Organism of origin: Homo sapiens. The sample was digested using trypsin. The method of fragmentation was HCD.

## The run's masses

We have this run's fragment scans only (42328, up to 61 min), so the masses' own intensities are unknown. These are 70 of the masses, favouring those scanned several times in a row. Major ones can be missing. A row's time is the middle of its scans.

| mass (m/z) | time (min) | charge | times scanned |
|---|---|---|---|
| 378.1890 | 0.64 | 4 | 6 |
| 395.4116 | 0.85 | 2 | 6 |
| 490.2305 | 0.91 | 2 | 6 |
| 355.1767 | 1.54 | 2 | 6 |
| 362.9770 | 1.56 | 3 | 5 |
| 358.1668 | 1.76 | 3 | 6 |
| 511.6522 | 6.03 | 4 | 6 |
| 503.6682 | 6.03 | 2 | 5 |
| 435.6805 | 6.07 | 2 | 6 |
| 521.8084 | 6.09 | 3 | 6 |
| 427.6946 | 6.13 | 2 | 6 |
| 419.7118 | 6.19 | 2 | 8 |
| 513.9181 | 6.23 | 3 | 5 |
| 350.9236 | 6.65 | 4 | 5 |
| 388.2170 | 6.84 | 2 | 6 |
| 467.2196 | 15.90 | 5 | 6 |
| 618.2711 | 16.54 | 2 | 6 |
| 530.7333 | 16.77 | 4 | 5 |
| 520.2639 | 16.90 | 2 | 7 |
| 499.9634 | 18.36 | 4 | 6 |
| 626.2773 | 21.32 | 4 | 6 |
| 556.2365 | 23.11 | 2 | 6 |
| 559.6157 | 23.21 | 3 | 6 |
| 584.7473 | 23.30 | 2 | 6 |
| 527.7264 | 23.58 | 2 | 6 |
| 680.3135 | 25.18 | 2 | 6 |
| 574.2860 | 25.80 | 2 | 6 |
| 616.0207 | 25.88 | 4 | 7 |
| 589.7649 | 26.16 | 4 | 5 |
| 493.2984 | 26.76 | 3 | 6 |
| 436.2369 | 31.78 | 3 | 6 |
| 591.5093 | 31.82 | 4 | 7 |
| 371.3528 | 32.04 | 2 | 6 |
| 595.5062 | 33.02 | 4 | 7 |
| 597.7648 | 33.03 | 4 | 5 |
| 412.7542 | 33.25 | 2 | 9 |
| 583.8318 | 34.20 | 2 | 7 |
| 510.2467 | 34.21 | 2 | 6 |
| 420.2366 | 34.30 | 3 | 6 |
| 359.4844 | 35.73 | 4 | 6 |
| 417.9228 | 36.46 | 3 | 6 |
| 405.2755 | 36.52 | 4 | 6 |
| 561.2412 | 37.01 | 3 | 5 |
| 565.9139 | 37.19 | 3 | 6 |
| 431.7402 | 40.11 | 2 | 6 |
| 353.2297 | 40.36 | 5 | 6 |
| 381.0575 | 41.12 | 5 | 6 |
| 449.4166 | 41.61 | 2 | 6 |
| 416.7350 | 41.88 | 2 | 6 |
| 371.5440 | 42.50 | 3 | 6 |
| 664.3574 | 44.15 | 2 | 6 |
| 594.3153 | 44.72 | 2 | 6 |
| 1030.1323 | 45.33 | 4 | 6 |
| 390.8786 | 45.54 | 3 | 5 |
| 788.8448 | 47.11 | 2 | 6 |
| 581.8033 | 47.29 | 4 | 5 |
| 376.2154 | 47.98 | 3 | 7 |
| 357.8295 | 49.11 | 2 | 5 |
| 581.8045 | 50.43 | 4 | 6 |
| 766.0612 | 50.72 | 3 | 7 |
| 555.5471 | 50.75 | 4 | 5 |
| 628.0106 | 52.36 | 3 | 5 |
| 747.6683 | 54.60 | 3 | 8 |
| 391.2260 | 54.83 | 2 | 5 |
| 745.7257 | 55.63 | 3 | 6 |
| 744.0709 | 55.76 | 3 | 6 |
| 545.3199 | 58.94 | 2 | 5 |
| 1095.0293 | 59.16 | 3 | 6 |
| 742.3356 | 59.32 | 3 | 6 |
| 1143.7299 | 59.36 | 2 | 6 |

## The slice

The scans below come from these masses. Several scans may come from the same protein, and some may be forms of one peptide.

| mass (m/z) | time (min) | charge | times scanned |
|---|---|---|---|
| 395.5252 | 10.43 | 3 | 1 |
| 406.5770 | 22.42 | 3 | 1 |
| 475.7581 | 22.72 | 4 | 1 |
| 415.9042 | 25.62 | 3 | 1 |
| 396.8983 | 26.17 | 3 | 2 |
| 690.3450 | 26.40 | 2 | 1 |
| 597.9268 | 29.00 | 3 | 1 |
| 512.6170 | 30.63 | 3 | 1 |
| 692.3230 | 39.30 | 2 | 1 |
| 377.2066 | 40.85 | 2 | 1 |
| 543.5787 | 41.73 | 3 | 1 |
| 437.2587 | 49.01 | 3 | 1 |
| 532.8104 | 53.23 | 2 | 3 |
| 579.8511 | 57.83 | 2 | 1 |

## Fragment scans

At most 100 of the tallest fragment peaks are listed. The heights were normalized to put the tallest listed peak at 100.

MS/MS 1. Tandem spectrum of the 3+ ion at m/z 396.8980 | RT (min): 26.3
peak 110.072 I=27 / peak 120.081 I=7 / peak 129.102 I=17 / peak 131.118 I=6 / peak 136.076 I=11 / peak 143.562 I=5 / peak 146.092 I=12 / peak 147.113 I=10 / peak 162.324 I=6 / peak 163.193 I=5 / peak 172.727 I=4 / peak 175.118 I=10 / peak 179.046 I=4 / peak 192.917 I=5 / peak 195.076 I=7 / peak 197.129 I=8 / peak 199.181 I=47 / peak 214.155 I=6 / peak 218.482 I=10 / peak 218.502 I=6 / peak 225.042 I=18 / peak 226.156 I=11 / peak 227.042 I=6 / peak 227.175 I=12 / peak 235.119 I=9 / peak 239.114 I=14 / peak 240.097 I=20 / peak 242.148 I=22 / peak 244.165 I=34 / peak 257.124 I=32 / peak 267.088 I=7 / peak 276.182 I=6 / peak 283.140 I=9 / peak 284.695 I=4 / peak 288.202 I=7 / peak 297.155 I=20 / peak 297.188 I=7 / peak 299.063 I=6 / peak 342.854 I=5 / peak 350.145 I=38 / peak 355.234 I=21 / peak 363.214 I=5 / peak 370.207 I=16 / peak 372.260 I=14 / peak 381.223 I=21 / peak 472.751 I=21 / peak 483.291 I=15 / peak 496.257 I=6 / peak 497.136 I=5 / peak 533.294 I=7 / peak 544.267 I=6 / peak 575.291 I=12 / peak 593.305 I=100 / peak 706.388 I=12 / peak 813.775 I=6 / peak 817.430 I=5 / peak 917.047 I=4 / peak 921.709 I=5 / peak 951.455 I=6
Assignments: y(1)+ at 147.113; y(2)+ at 244.165; y(3)+ at 381.223; y(4)+ at 496.257; y(5)+ at 593.305; y(5)++ at 297.155; y(6)+ at 706.388; b(2)+ at 227.175; b(3)+ at 355.234; b(4)+ at 483.291; y(1)-H2O+ at 129.102; y(2)-H2O+ at 226.156; y(3)-H2O+ at 363.214; y(5)-H2O+ at 575.291; y(8)-H2O++ at 472.751; a(2)+ at 199.181; internal LQ-CO at 214.155; internal HP at 235.119; internal LQ at 242.148; internal QQ at 257.124; internal PDH at 350.145; internal LQQ at 370.207; Imm-H at 110.072
Candidate sequences:
- ILQQIPDHPK | secure
Source protein: Desmocollin-1 (DSC1, Q08554), a common contaminant

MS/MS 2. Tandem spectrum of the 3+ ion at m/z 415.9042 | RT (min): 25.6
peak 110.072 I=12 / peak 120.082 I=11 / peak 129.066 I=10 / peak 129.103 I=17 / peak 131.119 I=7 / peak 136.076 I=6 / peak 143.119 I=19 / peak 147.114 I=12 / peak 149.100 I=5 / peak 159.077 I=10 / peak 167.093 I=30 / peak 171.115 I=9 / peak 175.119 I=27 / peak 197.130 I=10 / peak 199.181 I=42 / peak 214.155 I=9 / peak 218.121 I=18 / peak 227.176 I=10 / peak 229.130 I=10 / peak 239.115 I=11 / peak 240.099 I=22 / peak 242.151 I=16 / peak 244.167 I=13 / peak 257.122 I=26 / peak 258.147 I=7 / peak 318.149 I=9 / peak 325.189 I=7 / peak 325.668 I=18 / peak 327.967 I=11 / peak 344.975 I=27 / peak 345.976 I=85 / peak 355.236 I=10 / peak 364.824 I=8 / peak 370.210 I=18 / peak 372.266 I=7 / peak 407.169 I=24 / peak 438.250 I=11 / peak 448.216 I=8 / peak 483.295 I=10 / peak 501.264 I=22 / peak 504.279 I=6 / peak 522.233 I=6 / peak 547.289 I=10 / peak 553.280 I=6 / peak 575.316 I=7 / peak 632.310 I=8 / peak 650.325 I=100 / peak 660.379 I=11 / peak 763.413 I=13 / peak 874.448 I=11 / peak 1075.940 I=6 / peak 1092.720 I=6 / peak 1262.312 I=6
Against scan 1, the neutral mass is about 57.02 Da heavier. Shared peaks include scan 1's b(2)+, b(3)+, b(4)+, y(1)+ and y(2)+. Shifted by that mass, divided by the ion's charge: scan 1's y(3)+ to 438.250, y(4)+ to 553.280, y(5)+ to 650.325, y(5)++ to 325.668, y(6)+ to 763.413.
Assignments: y(1)+ at 147.114; y(2)+ at 244.167; y(3)+ at 438.250; y(4)+ at 553.280; y(5)+ at 650.325; y(5)++ at 325.668; y(6)+ at 763.413; b(2)+ at 227.176; b(3)+ at 355.236; b(4)+ at 483.295; y(1)-H2O+ at 129.103; y(7)-NH3+ at 874.448; y(8)-H2O++ at 501.264; a(2)+ at 199.181; internal LQQ at 370.210; internal PDH(+57.02) at 407.169; Imm-H at 110.072
Candidate sequences:
- ILQQIPDH(+57.02)PK | favoured
Source protein: Desmocollin-1 (DSC1, Q08554), a common contaminant, if the peptide is right

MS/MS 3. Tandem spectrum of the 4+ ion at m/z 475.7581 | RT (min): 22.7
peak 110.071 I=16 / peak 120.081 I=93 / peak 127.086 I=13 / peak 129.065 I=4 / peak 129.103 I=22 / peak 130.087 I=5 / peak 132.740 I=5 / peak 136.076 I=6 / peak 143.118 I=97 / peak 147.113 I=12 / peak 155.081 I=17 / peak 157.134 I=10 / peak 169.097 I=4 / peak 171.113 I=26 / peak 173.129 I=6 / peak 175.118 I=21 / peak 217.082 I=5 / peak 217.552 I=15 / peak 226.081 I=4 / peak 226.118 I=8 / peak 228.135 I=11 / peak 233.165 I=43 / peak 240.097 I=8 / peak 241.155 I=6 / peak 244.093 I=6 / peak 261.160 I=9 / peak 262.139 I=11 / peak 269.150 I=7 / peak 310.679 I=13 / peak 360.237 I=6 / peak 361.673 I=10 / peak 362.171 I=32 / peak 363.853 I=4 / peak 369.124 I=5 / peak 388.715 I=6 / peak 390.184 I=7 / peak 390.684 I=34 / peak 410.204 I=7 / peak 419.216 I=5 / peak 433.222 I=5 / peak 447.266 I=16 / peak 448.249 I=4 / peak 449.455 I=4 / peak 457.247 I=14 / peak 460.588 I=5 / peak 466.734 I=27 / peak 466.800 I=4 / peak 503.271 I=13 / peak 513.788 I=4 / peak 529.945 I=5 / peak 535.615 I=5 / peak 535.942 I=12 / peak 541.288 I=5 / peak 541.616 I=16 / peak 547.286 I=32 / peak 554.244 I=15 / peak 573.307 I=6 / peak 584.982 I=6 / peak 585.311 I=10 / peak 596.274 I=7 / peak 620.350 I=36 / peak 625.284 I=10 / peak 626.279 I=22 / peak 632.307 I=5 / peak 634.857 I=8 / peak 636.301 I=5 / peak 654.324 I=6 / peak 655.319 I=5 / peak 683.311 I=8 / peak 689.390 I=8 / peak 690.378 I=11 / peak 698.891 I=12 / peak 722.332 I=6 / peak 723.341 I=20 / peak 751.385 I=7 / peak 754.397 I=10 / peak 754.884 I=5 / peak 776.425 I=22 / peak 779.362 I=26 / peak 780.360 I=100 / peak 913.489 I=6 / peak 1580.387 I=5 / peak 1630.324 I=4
Assignments: y(1)+ at 175.118; y(3)+ at 360.237; y(4)+ at 447.266; y(6)+ at 689.390; y(7)+ at 776.425; y(7)++ at 388.715; y(8)+ at 913.489; y(8)++ at 457.247; y(9)++ at 513.788; y(11)++ at 634.857; y(12)++ at 698.891; y(14)+++ at 547.286; y(15)+++ at 584.982; b(2)+ at 261.160; b(5)+ at 632.307; y(8)-H2O++ at 448.249; y(12)-NH3++ at 690.378; y(13)-H2O++ at 754.397; y(13)-NH3++ at 754.884; a(2)+ at 233.165; Imm-H at 110.071; Imm-F at 120.081; y(15)+++ 13C at 585.311
Candidate sequences:
- FLNEQKNLHSEISGKR | secure
Source protein: Desmoplakin (DSP, P15924)

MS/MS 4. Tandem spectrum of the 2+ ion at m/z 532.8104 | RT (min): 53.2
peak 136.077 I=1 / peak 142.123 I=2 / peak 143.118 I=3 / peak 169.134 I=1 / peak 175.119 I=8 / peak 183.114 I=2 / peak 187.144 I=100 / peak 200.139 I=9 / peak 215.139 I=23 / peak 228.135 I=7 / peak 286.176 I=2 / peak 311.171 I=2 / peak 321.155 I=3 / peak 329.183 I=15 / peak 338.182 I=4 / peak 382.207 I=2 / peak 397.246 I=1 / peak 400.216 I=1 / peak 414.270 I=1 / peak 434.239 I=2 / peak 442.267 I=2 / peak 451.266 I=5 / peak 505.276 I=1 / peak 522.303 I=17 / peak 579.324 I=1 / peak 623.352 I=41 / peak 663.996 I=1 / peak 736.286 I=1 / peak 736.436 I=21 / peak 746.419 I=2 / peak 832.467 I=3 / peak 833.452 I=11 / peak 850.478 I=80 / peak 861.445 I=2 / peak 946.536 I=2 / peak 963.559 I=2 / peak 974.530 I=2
Assignments: y(1)+ at 175.119; y(2)+ at 338.182; y(7)+ at 850.478; y(8)+ at 963.559; b(2)+ at 215.139; b(3)+ at 286.176; y(2)-NH3+ at 321.155; y(7)-H2O+ at 832.467; y(7)-NH3+ at 833.452; y(8)-NH3+ at 946.536; a(2)+ at 187.144; internal AEK-H2O at 311.171; internal AEK at 329.183; internal LAEK at 442.267; Imm-Y at 136.077
Candidate sequences:
- TLALAEKYR | uncertain
- TQVLGKKM(+31.99)K | outside chance
Another sequence also explains some of the peaks.

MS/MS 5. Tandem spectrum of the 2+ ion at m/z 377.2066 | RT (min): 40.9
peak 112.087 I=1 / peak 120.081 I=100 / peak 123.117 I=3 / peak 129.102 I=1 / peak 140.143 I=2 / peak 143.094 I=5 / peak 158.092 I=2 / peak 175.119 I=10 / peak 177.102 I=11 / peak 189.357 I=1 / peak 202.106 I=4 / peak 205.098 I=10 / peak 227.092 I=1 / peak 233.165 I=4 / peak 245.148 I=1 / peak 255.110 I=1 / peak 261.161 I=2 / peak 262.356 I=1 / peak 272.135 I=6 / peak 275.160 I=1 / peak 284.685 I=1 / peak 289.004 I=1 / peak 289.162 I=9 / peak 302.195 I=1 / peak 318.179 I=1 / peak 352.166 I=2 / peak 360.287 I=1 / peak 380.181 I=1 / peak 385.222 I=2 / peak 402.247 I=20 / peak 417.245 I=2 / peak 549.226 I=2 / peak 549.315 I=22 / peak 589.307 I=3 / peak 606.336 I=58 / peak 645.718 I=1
Assignments: y(1)+ at 175.119; y(3)+ at 289.162; y(4)+ at 402.247; y(5)+ at 549.315; y(5)++ at 275.160; y(6)+ at 606.336; b(2)+ at 205.098; b(3)+ at 352.166; y(1)-NH3+ at 158.092; y(3)-NH3+ at 272.135; y(4)-NH3+ at 385.222; y(6)-NH3+ at 589.307; a(2)+ at 177.102; internal FL-CO at 233.165; internal FL at 261.161; internal GFL at 318.179; Imm-R-NH3 at 112.087; Imm-F at 120.081
Candidate sequences:
- FGFLGGR | favoured

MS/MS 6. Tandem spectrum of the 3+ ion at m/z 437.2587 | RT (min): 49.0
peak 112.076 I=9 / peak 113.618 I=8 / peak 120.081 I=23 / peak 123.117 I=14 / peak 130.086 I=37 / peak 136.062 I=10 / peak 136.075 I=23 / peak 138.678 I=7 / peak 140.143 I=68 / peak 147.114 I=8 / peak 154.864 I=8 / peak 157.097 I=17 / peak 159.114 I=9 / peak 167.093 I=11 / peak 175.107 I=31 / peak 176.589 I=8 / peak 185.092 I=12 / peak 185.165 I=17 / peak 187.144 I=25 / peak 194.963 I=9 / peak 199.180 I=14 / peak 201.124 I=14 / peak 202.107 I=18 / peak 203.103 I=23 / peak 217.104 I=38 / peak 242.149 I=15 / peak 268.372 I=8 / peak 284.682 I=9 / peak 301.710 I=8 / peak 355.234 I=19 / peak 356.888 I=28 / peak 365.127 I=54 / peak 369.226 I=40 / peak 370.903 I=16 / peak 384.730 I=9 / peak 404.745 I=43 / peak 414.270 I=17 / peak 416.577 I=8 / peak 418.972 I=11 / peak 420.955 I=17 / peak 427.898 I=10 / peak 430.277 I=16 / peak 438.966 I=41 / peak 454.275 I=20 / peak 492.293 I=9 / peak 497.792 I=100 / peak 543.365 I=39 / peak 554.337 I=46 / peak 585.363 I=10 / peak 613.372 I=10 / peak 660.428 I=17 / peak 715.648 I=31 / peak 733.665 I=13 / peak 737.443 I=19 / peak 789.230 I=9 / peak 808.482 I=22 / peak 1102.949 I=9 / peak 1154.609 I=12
Assignments: y(4)+ at 430.277; y(5)+ at 543.365; y(6)+ at 737.443; y(6)++ at 369.226; y(7)+ at 808.482; y(7)++ at 404.745; y(8)++ at 454.275; y(9)++ at 497.792; y(10)++ at 554.337; b(2)+ at 203.103; b(2)-H2O+ at 185.092; a(2)+ at 175.107; internal AH(+57.02)LL at 492.293
Candidate sequences:
- TTISVAH(+57.02)LLAAR | probable
Source protein: Protein FAM98A (FAM98A, Q8NCA5)

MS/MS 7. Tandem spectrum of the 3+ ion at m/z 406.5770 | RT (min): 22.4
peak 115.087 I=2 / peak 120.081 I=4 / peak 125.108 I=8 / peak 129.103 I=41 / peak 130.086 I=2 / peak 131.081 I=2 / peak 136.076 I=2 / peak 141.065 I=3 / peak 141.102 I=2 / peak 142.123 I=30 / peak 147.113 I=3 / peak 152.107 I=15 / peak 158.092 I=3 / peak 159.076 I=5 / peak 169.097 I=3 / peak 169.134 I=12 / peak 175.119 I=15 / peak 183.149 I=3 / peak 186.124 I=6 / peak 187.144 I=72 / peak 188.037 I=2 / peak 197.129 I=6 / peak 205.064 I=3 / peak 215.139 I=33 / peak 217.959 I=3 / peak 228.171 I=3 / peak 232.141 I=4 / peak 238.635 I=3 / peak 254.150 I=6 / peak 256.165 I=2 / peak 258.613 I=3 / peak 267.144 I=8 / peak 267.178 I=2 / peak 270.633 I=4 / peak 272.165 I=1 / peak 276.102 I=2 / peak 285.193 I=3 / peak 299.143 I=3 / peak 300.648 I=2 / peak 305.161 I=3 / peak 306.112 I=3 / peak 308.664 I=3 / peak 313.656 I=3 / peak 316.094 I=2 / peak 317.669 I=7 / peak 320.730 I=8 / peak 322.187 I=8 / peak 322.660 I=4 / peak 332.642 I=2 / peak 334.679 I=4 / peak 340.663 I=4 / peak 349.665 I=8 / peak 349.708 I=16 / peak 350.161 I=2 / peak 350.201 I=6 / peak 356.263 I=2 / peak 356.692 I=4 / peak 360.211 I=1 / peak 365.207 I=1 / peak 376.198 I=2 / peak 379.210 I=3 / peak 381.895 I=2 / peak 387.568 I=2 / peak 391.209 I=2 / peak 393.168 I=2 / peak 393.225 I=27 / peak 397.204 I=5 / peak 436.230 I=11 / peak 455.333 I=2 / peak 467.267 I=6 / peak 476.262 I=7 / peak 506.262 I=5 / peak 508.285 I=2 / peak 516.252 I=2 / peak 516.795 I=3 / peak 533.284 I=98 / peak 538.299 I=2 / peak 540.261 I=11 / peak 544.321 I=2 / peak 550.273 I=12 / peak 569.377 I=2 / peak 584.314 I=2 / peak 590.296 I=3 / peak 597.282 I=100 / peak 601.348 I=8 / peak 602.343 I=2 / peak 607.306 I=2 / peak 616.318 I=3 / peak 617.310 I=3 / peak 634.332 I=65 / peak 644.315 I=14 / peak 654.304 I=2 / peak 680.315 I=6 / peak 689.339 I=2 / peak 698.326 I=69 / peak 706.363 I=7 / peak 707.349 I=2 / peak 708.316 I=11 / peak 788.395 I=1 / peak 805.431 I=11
Assignments: y(1)+ at 175.119; y(2)+ at 232.141; y(3)+ at 379.210; y(4)+ at 436.230; y(5)+ at 550.273; y(7)+ at 706.363; y(8)+ at 805.431; y(9)++ at 467.267; y(11)+++ at 387.568; b(2)+ at 186.124; b(3)+ at 285.193; b(6)+ at 569.377; y(1)-NH3+ at 158.092; y(7)-NH3+ at 689.339; y(10)-NH3++ at 508.285; b(2)-NH3+ at 169.097; Imm-F at 120.081
Candidate sequences:
- GKVKVGVNGFGR | probable
Source protein: Glyceraldehyde-3-phosphate dehydrogenase (GAPDH, P04406)

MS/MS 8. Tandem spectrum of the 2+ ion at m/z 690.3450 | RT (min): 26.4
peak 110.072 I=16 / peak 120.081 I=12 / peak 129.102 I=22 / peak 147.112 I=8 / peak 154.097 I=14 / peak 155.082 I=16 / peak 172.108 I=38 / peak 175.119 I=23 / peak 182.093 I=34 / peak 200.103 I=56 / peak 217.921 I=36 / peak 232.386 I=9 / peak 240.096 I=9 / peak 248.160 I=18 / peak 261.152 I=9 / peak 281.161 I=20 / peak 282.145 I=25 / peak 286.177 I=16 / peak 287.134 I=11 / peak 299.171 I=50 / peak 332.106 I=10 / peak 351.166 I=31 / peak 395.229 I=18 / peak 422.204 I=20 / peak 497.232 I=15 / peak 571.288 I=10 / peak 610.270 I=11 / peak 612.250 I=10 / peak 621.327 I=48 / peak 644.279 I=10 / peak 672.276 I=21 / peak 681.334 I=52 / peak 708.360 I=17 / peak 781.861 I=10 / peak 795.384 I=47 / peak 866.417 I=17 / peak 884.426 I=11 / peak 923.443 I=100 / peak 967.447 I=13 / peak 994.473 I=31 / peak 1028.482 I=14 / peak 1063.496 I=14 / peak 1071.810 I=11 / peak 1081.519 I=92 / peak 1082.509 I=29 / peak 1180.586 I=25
Assignments: y(1)+ at 147.112; y(2)+ at 248.160; y(3)+ at 395.229; y(5)+ at 621.327; y(6)+ at 708.360; y(7)+ at 795.384; y(8)+ at 866.417; y(9)+ at 923.443; y(10)+ at 994.473; y(11)+ at 1081.519; y(12)+ at 1180.586; b(2)+ at 200.103; b(3)+ at 299.171; y(1)-H2O+ at 129.102; y(11)-H2O+ at 1063.496; b(2)-H2O+ at 182.093; b(3)-H2O+ at 281.161; b(3)-NH3+ at 282.145; b(6)-NH3+ at 497.232; b(11)-H2O+ at 967.447; a(2)+ at 172.108; precursor-H2O++ at 681.334; internal SAGA at 287.134; Imm-F at 120.081
Candidate sequences:
- QAVSAGASSPEFTK | secure
Source protein: Protein FAM98A (FAM98A, Q8NCA5)

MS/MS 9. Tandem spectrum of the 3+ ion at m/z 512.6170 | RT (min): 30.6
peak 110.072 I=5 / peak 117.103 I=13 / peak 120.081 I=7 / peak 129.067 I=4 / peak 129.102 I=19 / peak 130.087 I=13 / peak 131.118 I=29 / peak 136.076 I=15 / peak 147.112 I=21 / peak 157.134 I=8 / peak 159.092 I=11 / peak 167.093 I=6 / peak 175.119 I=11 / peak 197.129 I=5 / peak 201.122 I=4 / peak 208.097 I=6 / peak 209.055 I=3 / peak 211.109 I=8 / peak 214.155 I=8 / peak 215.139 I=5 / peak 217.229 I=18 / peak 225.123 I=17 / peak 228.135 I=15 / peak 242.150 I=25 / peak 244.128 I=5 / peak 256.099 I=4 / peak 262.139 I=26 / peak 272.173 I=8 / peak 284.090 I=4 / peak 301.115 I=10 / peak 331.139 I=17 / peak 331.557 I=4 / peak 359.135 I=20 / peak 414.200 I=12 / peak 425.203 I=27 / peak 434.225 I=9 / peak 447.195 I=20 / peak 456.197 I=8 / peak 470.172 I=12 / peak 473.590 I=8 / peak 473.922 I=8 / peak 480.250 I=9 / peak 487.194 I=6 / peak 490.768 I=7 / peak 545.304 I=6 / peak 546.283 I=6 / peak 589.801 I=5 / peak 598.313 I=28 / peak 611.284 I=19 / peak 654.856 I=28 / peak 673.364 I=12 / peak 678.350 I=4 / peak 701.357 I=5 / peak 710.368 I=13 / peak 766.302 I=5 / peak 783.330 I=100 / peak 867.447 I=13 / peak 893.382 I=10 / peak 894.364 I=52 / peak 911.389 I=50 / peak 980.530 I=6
Assignments: y(1)+ at 175.119; y(4)+ at 545.304; y(5)+ at 673.364; y(6)+ at 867.447; y(6)++ at 434.225; y(7)+ at 980.530; y(7)++ at 490.768; y(9)++ at 598.313; y(10)++ at 654.856; b(2)+ at 228.135; y(8)-NH3++ at 546.283; y(9)-NH3++ at 589.801; y(11)-NH3++ at 710.368; b(2)-NH3+ at 211.109; Imm-H at 110.072
Candidate sequences:
- VQISQLH(+57.02)QEIQR | probable
Source protein: Keratin, type II cytoskeletal 78 (KRT78, Q8N1N4) (or a close relative), a common contaminant

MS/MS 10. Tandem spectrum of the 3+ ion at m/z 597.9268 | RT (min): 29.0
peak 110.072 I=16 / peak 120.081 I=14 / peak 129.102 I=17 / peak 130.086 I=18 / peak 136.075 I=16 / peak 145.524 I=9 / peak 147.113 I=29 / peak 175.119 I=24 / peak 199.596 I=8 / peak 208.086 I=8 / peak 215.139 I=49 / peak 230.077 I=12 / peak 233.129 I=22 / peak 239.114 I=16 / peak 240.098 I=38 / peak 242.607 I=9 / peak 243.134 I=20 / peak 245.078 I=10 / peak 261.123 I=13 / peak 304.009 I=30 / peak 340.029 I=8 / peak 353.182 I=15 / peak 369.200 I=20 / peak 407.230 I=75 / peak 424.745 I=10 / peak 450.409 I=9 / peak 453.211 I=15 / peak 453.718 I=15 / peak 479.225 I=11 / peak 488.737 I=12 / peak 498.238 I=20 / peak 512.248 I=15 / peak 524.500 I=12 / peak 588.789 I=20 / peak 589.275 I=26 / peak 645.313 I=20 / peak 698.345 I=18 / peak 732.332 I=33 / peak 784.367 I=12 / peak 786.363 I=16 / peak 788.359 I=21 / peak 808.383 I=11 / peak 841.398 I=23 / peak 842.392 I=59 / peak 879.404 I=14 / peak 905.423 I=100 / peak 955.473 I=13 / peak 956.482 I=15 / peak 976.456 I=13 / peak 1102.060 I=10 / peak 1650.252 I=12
Assignments: y(1)+ at 175.119; y(2)+ at 369.200; y(3)+ at 498.238; y(4)+ at 645.313; y(5)+ at 808.383; y(6)+ at 905.423; y(6)++ at 453.211; y(7)+ at 976.456; y(7)++ at 488.737; b(2)+ at 243.134; a(2)+ at 215.139; internal APYF at 479.225; Imm-H at 110.072; Imm-F at 120.081; Imm-Y at 136.075
Candidate sequences:
- IEDDNDNAPYFEH(+57.02)R | favoured
Source protein: Desmocollin-1 (DSC1, Q08554), a common contaminant, if the peptide is right

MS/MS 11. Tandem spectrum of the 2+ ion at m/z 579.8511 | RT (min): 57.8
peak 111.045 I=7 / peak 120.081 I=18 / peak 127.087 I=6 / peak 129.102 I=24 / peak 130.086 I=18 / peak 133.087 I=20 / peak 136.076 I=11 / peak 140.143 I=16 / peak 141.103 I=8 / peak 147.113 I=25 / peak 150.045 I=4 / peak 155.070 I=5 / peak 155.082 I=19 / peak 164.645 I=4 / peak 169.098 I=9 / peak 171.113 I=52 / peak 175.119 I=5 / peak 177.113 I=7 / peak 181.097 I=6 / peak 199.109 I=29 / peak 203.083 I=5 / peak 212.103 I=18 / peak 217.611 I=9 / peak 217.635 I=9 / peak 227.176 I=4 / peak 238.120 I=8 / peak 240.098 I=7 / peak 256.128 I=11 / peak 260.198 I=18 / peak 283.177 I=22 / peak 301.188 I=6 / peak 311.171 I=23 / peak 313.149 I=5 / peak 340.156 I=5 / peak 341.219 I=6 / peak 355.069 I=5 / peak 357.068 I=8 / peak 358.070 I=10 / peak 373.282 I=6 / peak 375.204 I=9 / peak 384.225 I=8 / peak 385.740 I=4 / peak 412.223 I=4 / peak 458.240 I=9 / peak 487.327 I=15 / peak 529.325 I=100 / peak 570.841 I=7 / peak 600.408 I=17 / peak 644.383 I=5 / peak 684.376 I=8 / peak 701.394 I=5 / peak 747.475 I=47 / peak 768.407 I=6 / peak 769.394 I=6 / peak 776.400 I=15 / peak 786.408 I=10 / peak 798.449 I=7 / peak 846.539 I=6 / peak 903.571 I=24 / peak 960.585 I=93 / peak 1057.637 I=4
Assignments: y(1)+ at 147.113; y(2)+ at 260.198; y(3)+ at 373.282; y(4)+ at 487.327; y(5)+ at 600.408; y(6)+ at 747.475; y(7)+ at 846.539; y(8)+ at 903.571; y(9)+ at 960.585; y(10)+ at 1057.637; y(10)++ at 529.325; b(2)+ at 199.109; b(3)+ at 256.128; b(4)+ at 313.149; b(5)+ at 412.223; b(8)+ at 786.408; y(1)-H2O+ at 129.102; y(1)-NH3+ at 130.086; b(2)-H2O+ at 181.097; b(3)-H2O+ at 238.120; b(8)-H2O+ at 768.407; b(8)-NH3+ at 769.394; a(2)+ at 171.113; a(5)+ at 384.225; precursor-H2O++ at 570.841; internal PG-CO at 127.087; internal PG at 155.082; internal PGG at 212.103; internal LL at 227.176; internal PGGV at 311.171; internal LNL at 341.219; internal FLN at 375.204; internal PGGVF at 458.240; Imm-F at 120.081
Candidate sequences:
- TPGGVFLNLLK | secure
Source protein: Phosphorylated adapter RNA export protein (PHAX, Q9H814)

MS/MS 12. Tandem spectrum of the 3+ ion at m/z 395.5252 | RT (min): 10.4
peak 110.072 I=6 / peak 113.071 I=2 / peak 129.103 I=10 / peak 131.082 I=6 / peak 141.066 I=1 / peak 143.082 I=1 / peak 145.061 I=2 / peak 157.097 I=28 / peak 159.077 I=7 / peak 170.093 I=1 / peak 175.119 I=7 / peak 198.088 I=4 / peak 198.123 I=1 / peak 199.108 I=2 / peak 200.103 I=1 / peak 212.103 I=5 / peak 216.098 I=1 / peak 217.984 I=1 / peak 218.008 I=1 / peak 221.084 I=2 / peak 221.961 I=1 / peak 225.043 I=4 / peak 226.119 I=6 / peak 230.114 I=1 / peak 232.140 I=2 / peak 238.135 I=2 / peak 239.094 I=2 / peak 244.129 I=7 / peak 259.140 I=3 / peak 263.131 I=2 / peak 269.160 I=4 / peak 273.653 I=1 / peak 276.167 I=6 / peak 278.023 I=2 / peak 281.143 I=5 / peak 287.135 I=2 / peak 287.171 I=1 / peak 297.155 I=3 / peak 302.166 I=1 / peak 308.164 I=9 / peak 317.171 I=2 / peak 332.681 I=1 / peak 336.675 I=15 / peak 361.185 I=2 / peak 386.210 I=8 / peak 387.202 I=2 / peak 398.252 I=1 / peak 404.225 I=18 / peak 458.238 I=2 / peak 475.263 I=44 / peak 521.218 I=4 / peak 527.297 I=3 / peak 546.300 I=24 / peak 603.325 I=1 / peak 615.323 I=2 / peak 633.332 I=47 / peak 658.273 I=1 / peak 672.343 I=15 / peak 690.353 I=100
Assignments: y(1)+ at 175.119; y(2)+ at 232.140; y(3)+ at 361.185; y(4)+ at 521.218; y(5)+ at 658.273; b(3)+ at 398.252; b(4)+ at 527.297; b(5)++ at 332.681; Imm-H at 110.072
Candidate sequences:
- RQIEHC(+57.02)EGR | probable
Source protein: Desmoplakin (DSP, P15924)
Probable co-eluting peptide: VGSAAQTR, charge 2, m/z 395.22; its peaks: b(2)+ at 157.097; b(3)+ at 244.129; y(2)+ at 276.167; y(3)+ at 404.225; y(4)+ at 475.263; y(5)+ at 546.300; y(6)+ at 633.332; y(7)+ at 690.353

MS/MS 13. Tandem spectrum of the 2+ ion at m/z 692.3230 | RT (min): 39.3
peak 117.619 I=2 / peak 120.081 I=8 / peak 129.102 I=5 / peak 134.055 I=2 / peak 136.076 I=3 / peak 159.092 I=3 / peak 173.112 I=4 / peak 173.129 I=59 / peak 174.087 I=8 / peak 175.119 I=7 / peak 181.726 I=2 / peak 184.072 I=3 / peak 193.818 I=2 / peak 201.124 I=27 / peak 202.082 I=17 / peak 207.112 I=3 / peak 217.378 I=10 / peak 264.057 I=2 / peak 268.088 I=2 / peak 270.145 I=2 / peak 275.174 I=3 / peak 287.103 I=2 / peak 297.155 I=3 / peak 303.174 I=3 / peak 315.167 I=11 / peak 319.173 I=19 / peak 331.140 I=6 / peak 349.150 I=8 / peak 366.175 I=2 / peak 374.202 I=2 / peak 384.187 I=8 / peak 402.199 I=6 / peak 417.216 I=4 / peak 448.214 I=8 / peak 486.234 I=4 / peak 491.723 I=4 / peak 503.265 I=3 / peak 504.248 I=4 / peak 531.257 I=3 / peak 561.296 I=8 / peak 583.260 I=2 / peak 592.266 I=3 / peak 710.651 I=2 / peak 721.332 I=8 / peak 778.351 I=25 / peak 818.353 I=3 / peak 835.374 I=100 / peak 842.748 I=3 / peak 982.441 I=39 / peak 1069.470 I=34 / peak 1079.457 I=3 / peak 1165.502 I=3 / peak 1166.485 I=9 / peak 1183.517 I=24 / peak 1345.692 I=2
Assignments: y(1)+ at 175.119; y(3)+ at 319.173; y(4)+ at 448.214; y(5)+ at 561.296; y(6)+ at 721.332; y(7)+ at 778.351; y(8)+ at 835.374; y(9)+ at 982.441; y(9)++ at 491.723; y(10)+ at 1069.470; y(11)+ at 1183.517; y(11)++ at 592.266; b(2)+ at 201.124; b(3)+ at 315.167; b(4)+ at 402.199; y(8)-NH3+ at 818.353; y(11)-H2O+ at 1165.502; y(11)-NH3+ at 1166.485; y(11)-H2O++ at 583.260; b(3)-H2O+ at 297.155; b(4)-H2O+ at 384.187; b(5)-H2O+ at 531.257; a(2)+ at 173.129; a(4)+ at 374.202; internal NS-CO at 174.087; internal NS-H2O at 184.072; internal NS at 202.082; internal NSF-H2O at 331.140; internal NSF at 349.150; Imm-F at 120.081
Candidate sequences:
- SLNSFGGC(+57.02)LEGSR | secure
Source protein: Keratin, type II cytoskeletal 78 (KRT78, Q8N1N4) (or a close relative), a common contaminant

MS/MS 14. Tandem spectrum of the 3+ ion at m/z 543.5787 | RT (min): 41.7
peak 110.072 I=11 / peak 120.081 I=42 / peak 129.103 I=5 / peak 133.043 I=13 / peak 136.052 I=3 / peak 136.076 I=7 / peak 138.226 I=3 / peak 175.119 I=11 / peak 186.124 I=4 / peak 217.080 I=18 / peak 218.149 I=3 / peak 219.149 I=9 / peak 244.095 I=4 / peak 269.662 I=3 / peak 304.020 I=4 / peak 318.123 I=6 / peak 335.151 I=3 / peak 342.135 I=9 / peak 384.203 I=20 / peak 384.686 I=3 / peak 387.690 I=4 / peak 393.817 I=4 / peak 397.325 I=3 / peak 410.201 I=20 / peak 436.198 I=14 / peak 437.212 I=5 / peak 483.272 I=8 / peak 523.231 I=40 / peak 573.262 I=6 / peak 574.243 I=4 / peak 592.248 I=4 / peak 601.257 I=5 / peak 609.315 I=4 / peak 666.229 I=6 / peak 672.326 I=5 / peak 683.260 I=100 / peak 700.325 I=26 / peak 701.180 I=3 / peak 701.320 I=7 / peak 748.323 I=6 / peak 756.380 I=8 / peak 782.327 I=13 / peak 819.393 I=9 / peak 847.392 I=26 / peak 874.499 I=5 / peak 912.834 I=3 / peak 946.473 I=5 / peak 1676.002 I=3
Assignments: y(1)+ at 175.119; y(2)+ at 335.151; y(3)+ at 436.198; y(4)+ at 523.231; y(5)+ at 683.260; y(5)++ at 342.135; y(6)+ at 782.327; b(3)+ at 384.203; b(4)+ at 483.272; b(6)+ at 700.325; b(7)+ at 847.392; b(8)+ at 946.473; y(2)-NH3+ at 318.123; y(5)-NH3+ at 666.229; a(2)+ at 219.149; a(6)+ at 672.326; a(7)+ at 819.393; Imm-H at 110.072; Imm-F at 120.081; Imm-C(cam) at 133.043
Candidate sequences:
- VFHVGC(+57.02)FVC(+57.02)STC(+57.02)R | secure
Source protein: Thyroid receptor-interacting protein 6 (TRIP6, Q15654)

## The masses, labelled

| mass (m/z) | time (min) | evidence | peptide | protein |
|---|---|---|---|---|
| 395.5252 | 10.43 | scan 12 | RQIEHC(+57.02)EGR | DSP |
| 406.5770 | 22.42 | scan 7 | GKVKVGVNGFGR | GAPDH |
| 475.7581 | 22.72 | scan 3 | FLNEQKNLHSEISGKR | DSP |
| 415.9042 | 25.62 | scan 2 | ILQQIPDH(+57.02)PK (uncertain) | DSC1, a contaminant, if the peptide is right |
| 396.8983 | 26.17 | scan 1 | ILQQIPDHPK | DSC1, a contaminant |
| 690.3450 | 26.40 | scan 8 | QAVSAGASSPEFTK | FAM98A |
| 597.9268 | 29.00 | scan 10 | IEDDNDNAPYFEH(+57.02)R (uncertain) | DSC1, a contaminant, if the peptide is right |
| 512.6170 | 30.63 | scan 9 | VQISQLH(+57.02)QEIQR | KRT78 (or a close relative), a contaminant |
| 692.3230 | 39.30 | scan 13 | SLNSFGGC(+57.02)LEGSR | KRT78 (or a close relative), a contaminant |
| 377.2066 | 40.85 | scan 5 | FGFLGGR (uncertain) | - |
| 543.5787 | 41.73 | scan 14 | VFHVGC(+57.02)FVC(+57.02)STC(+57.02)R | TRIP6 |
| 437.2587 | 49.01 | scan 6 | TTISVAH(+57.02)LLAAR | FAM98A |
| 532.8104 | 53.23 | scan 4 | TLALAEKYR (only a guess) | - |
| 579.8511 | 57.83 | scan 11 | TPGGVFLNLLK | PHAX |

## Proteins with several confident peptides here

- Scans 3 and 12: 2 peptides of Desmoplakin (DSP, P15924). These scans cover residues 677-685 and 926-941 of its 2871 residues.
- Scans 6 and 8: 2 peptides of Protein FAM98A (FAM98A, Q8NCA5). These scans cover residues 31-44 and 261-272 of its 518 residues.
- Scans 9 and 13: 2 peptides of Keratin, type II cytoskeletal 78 (KRT78, Q8N1N4), a common contaminant. These scans cover residues 40-52 and 327-338 of its 520 residues.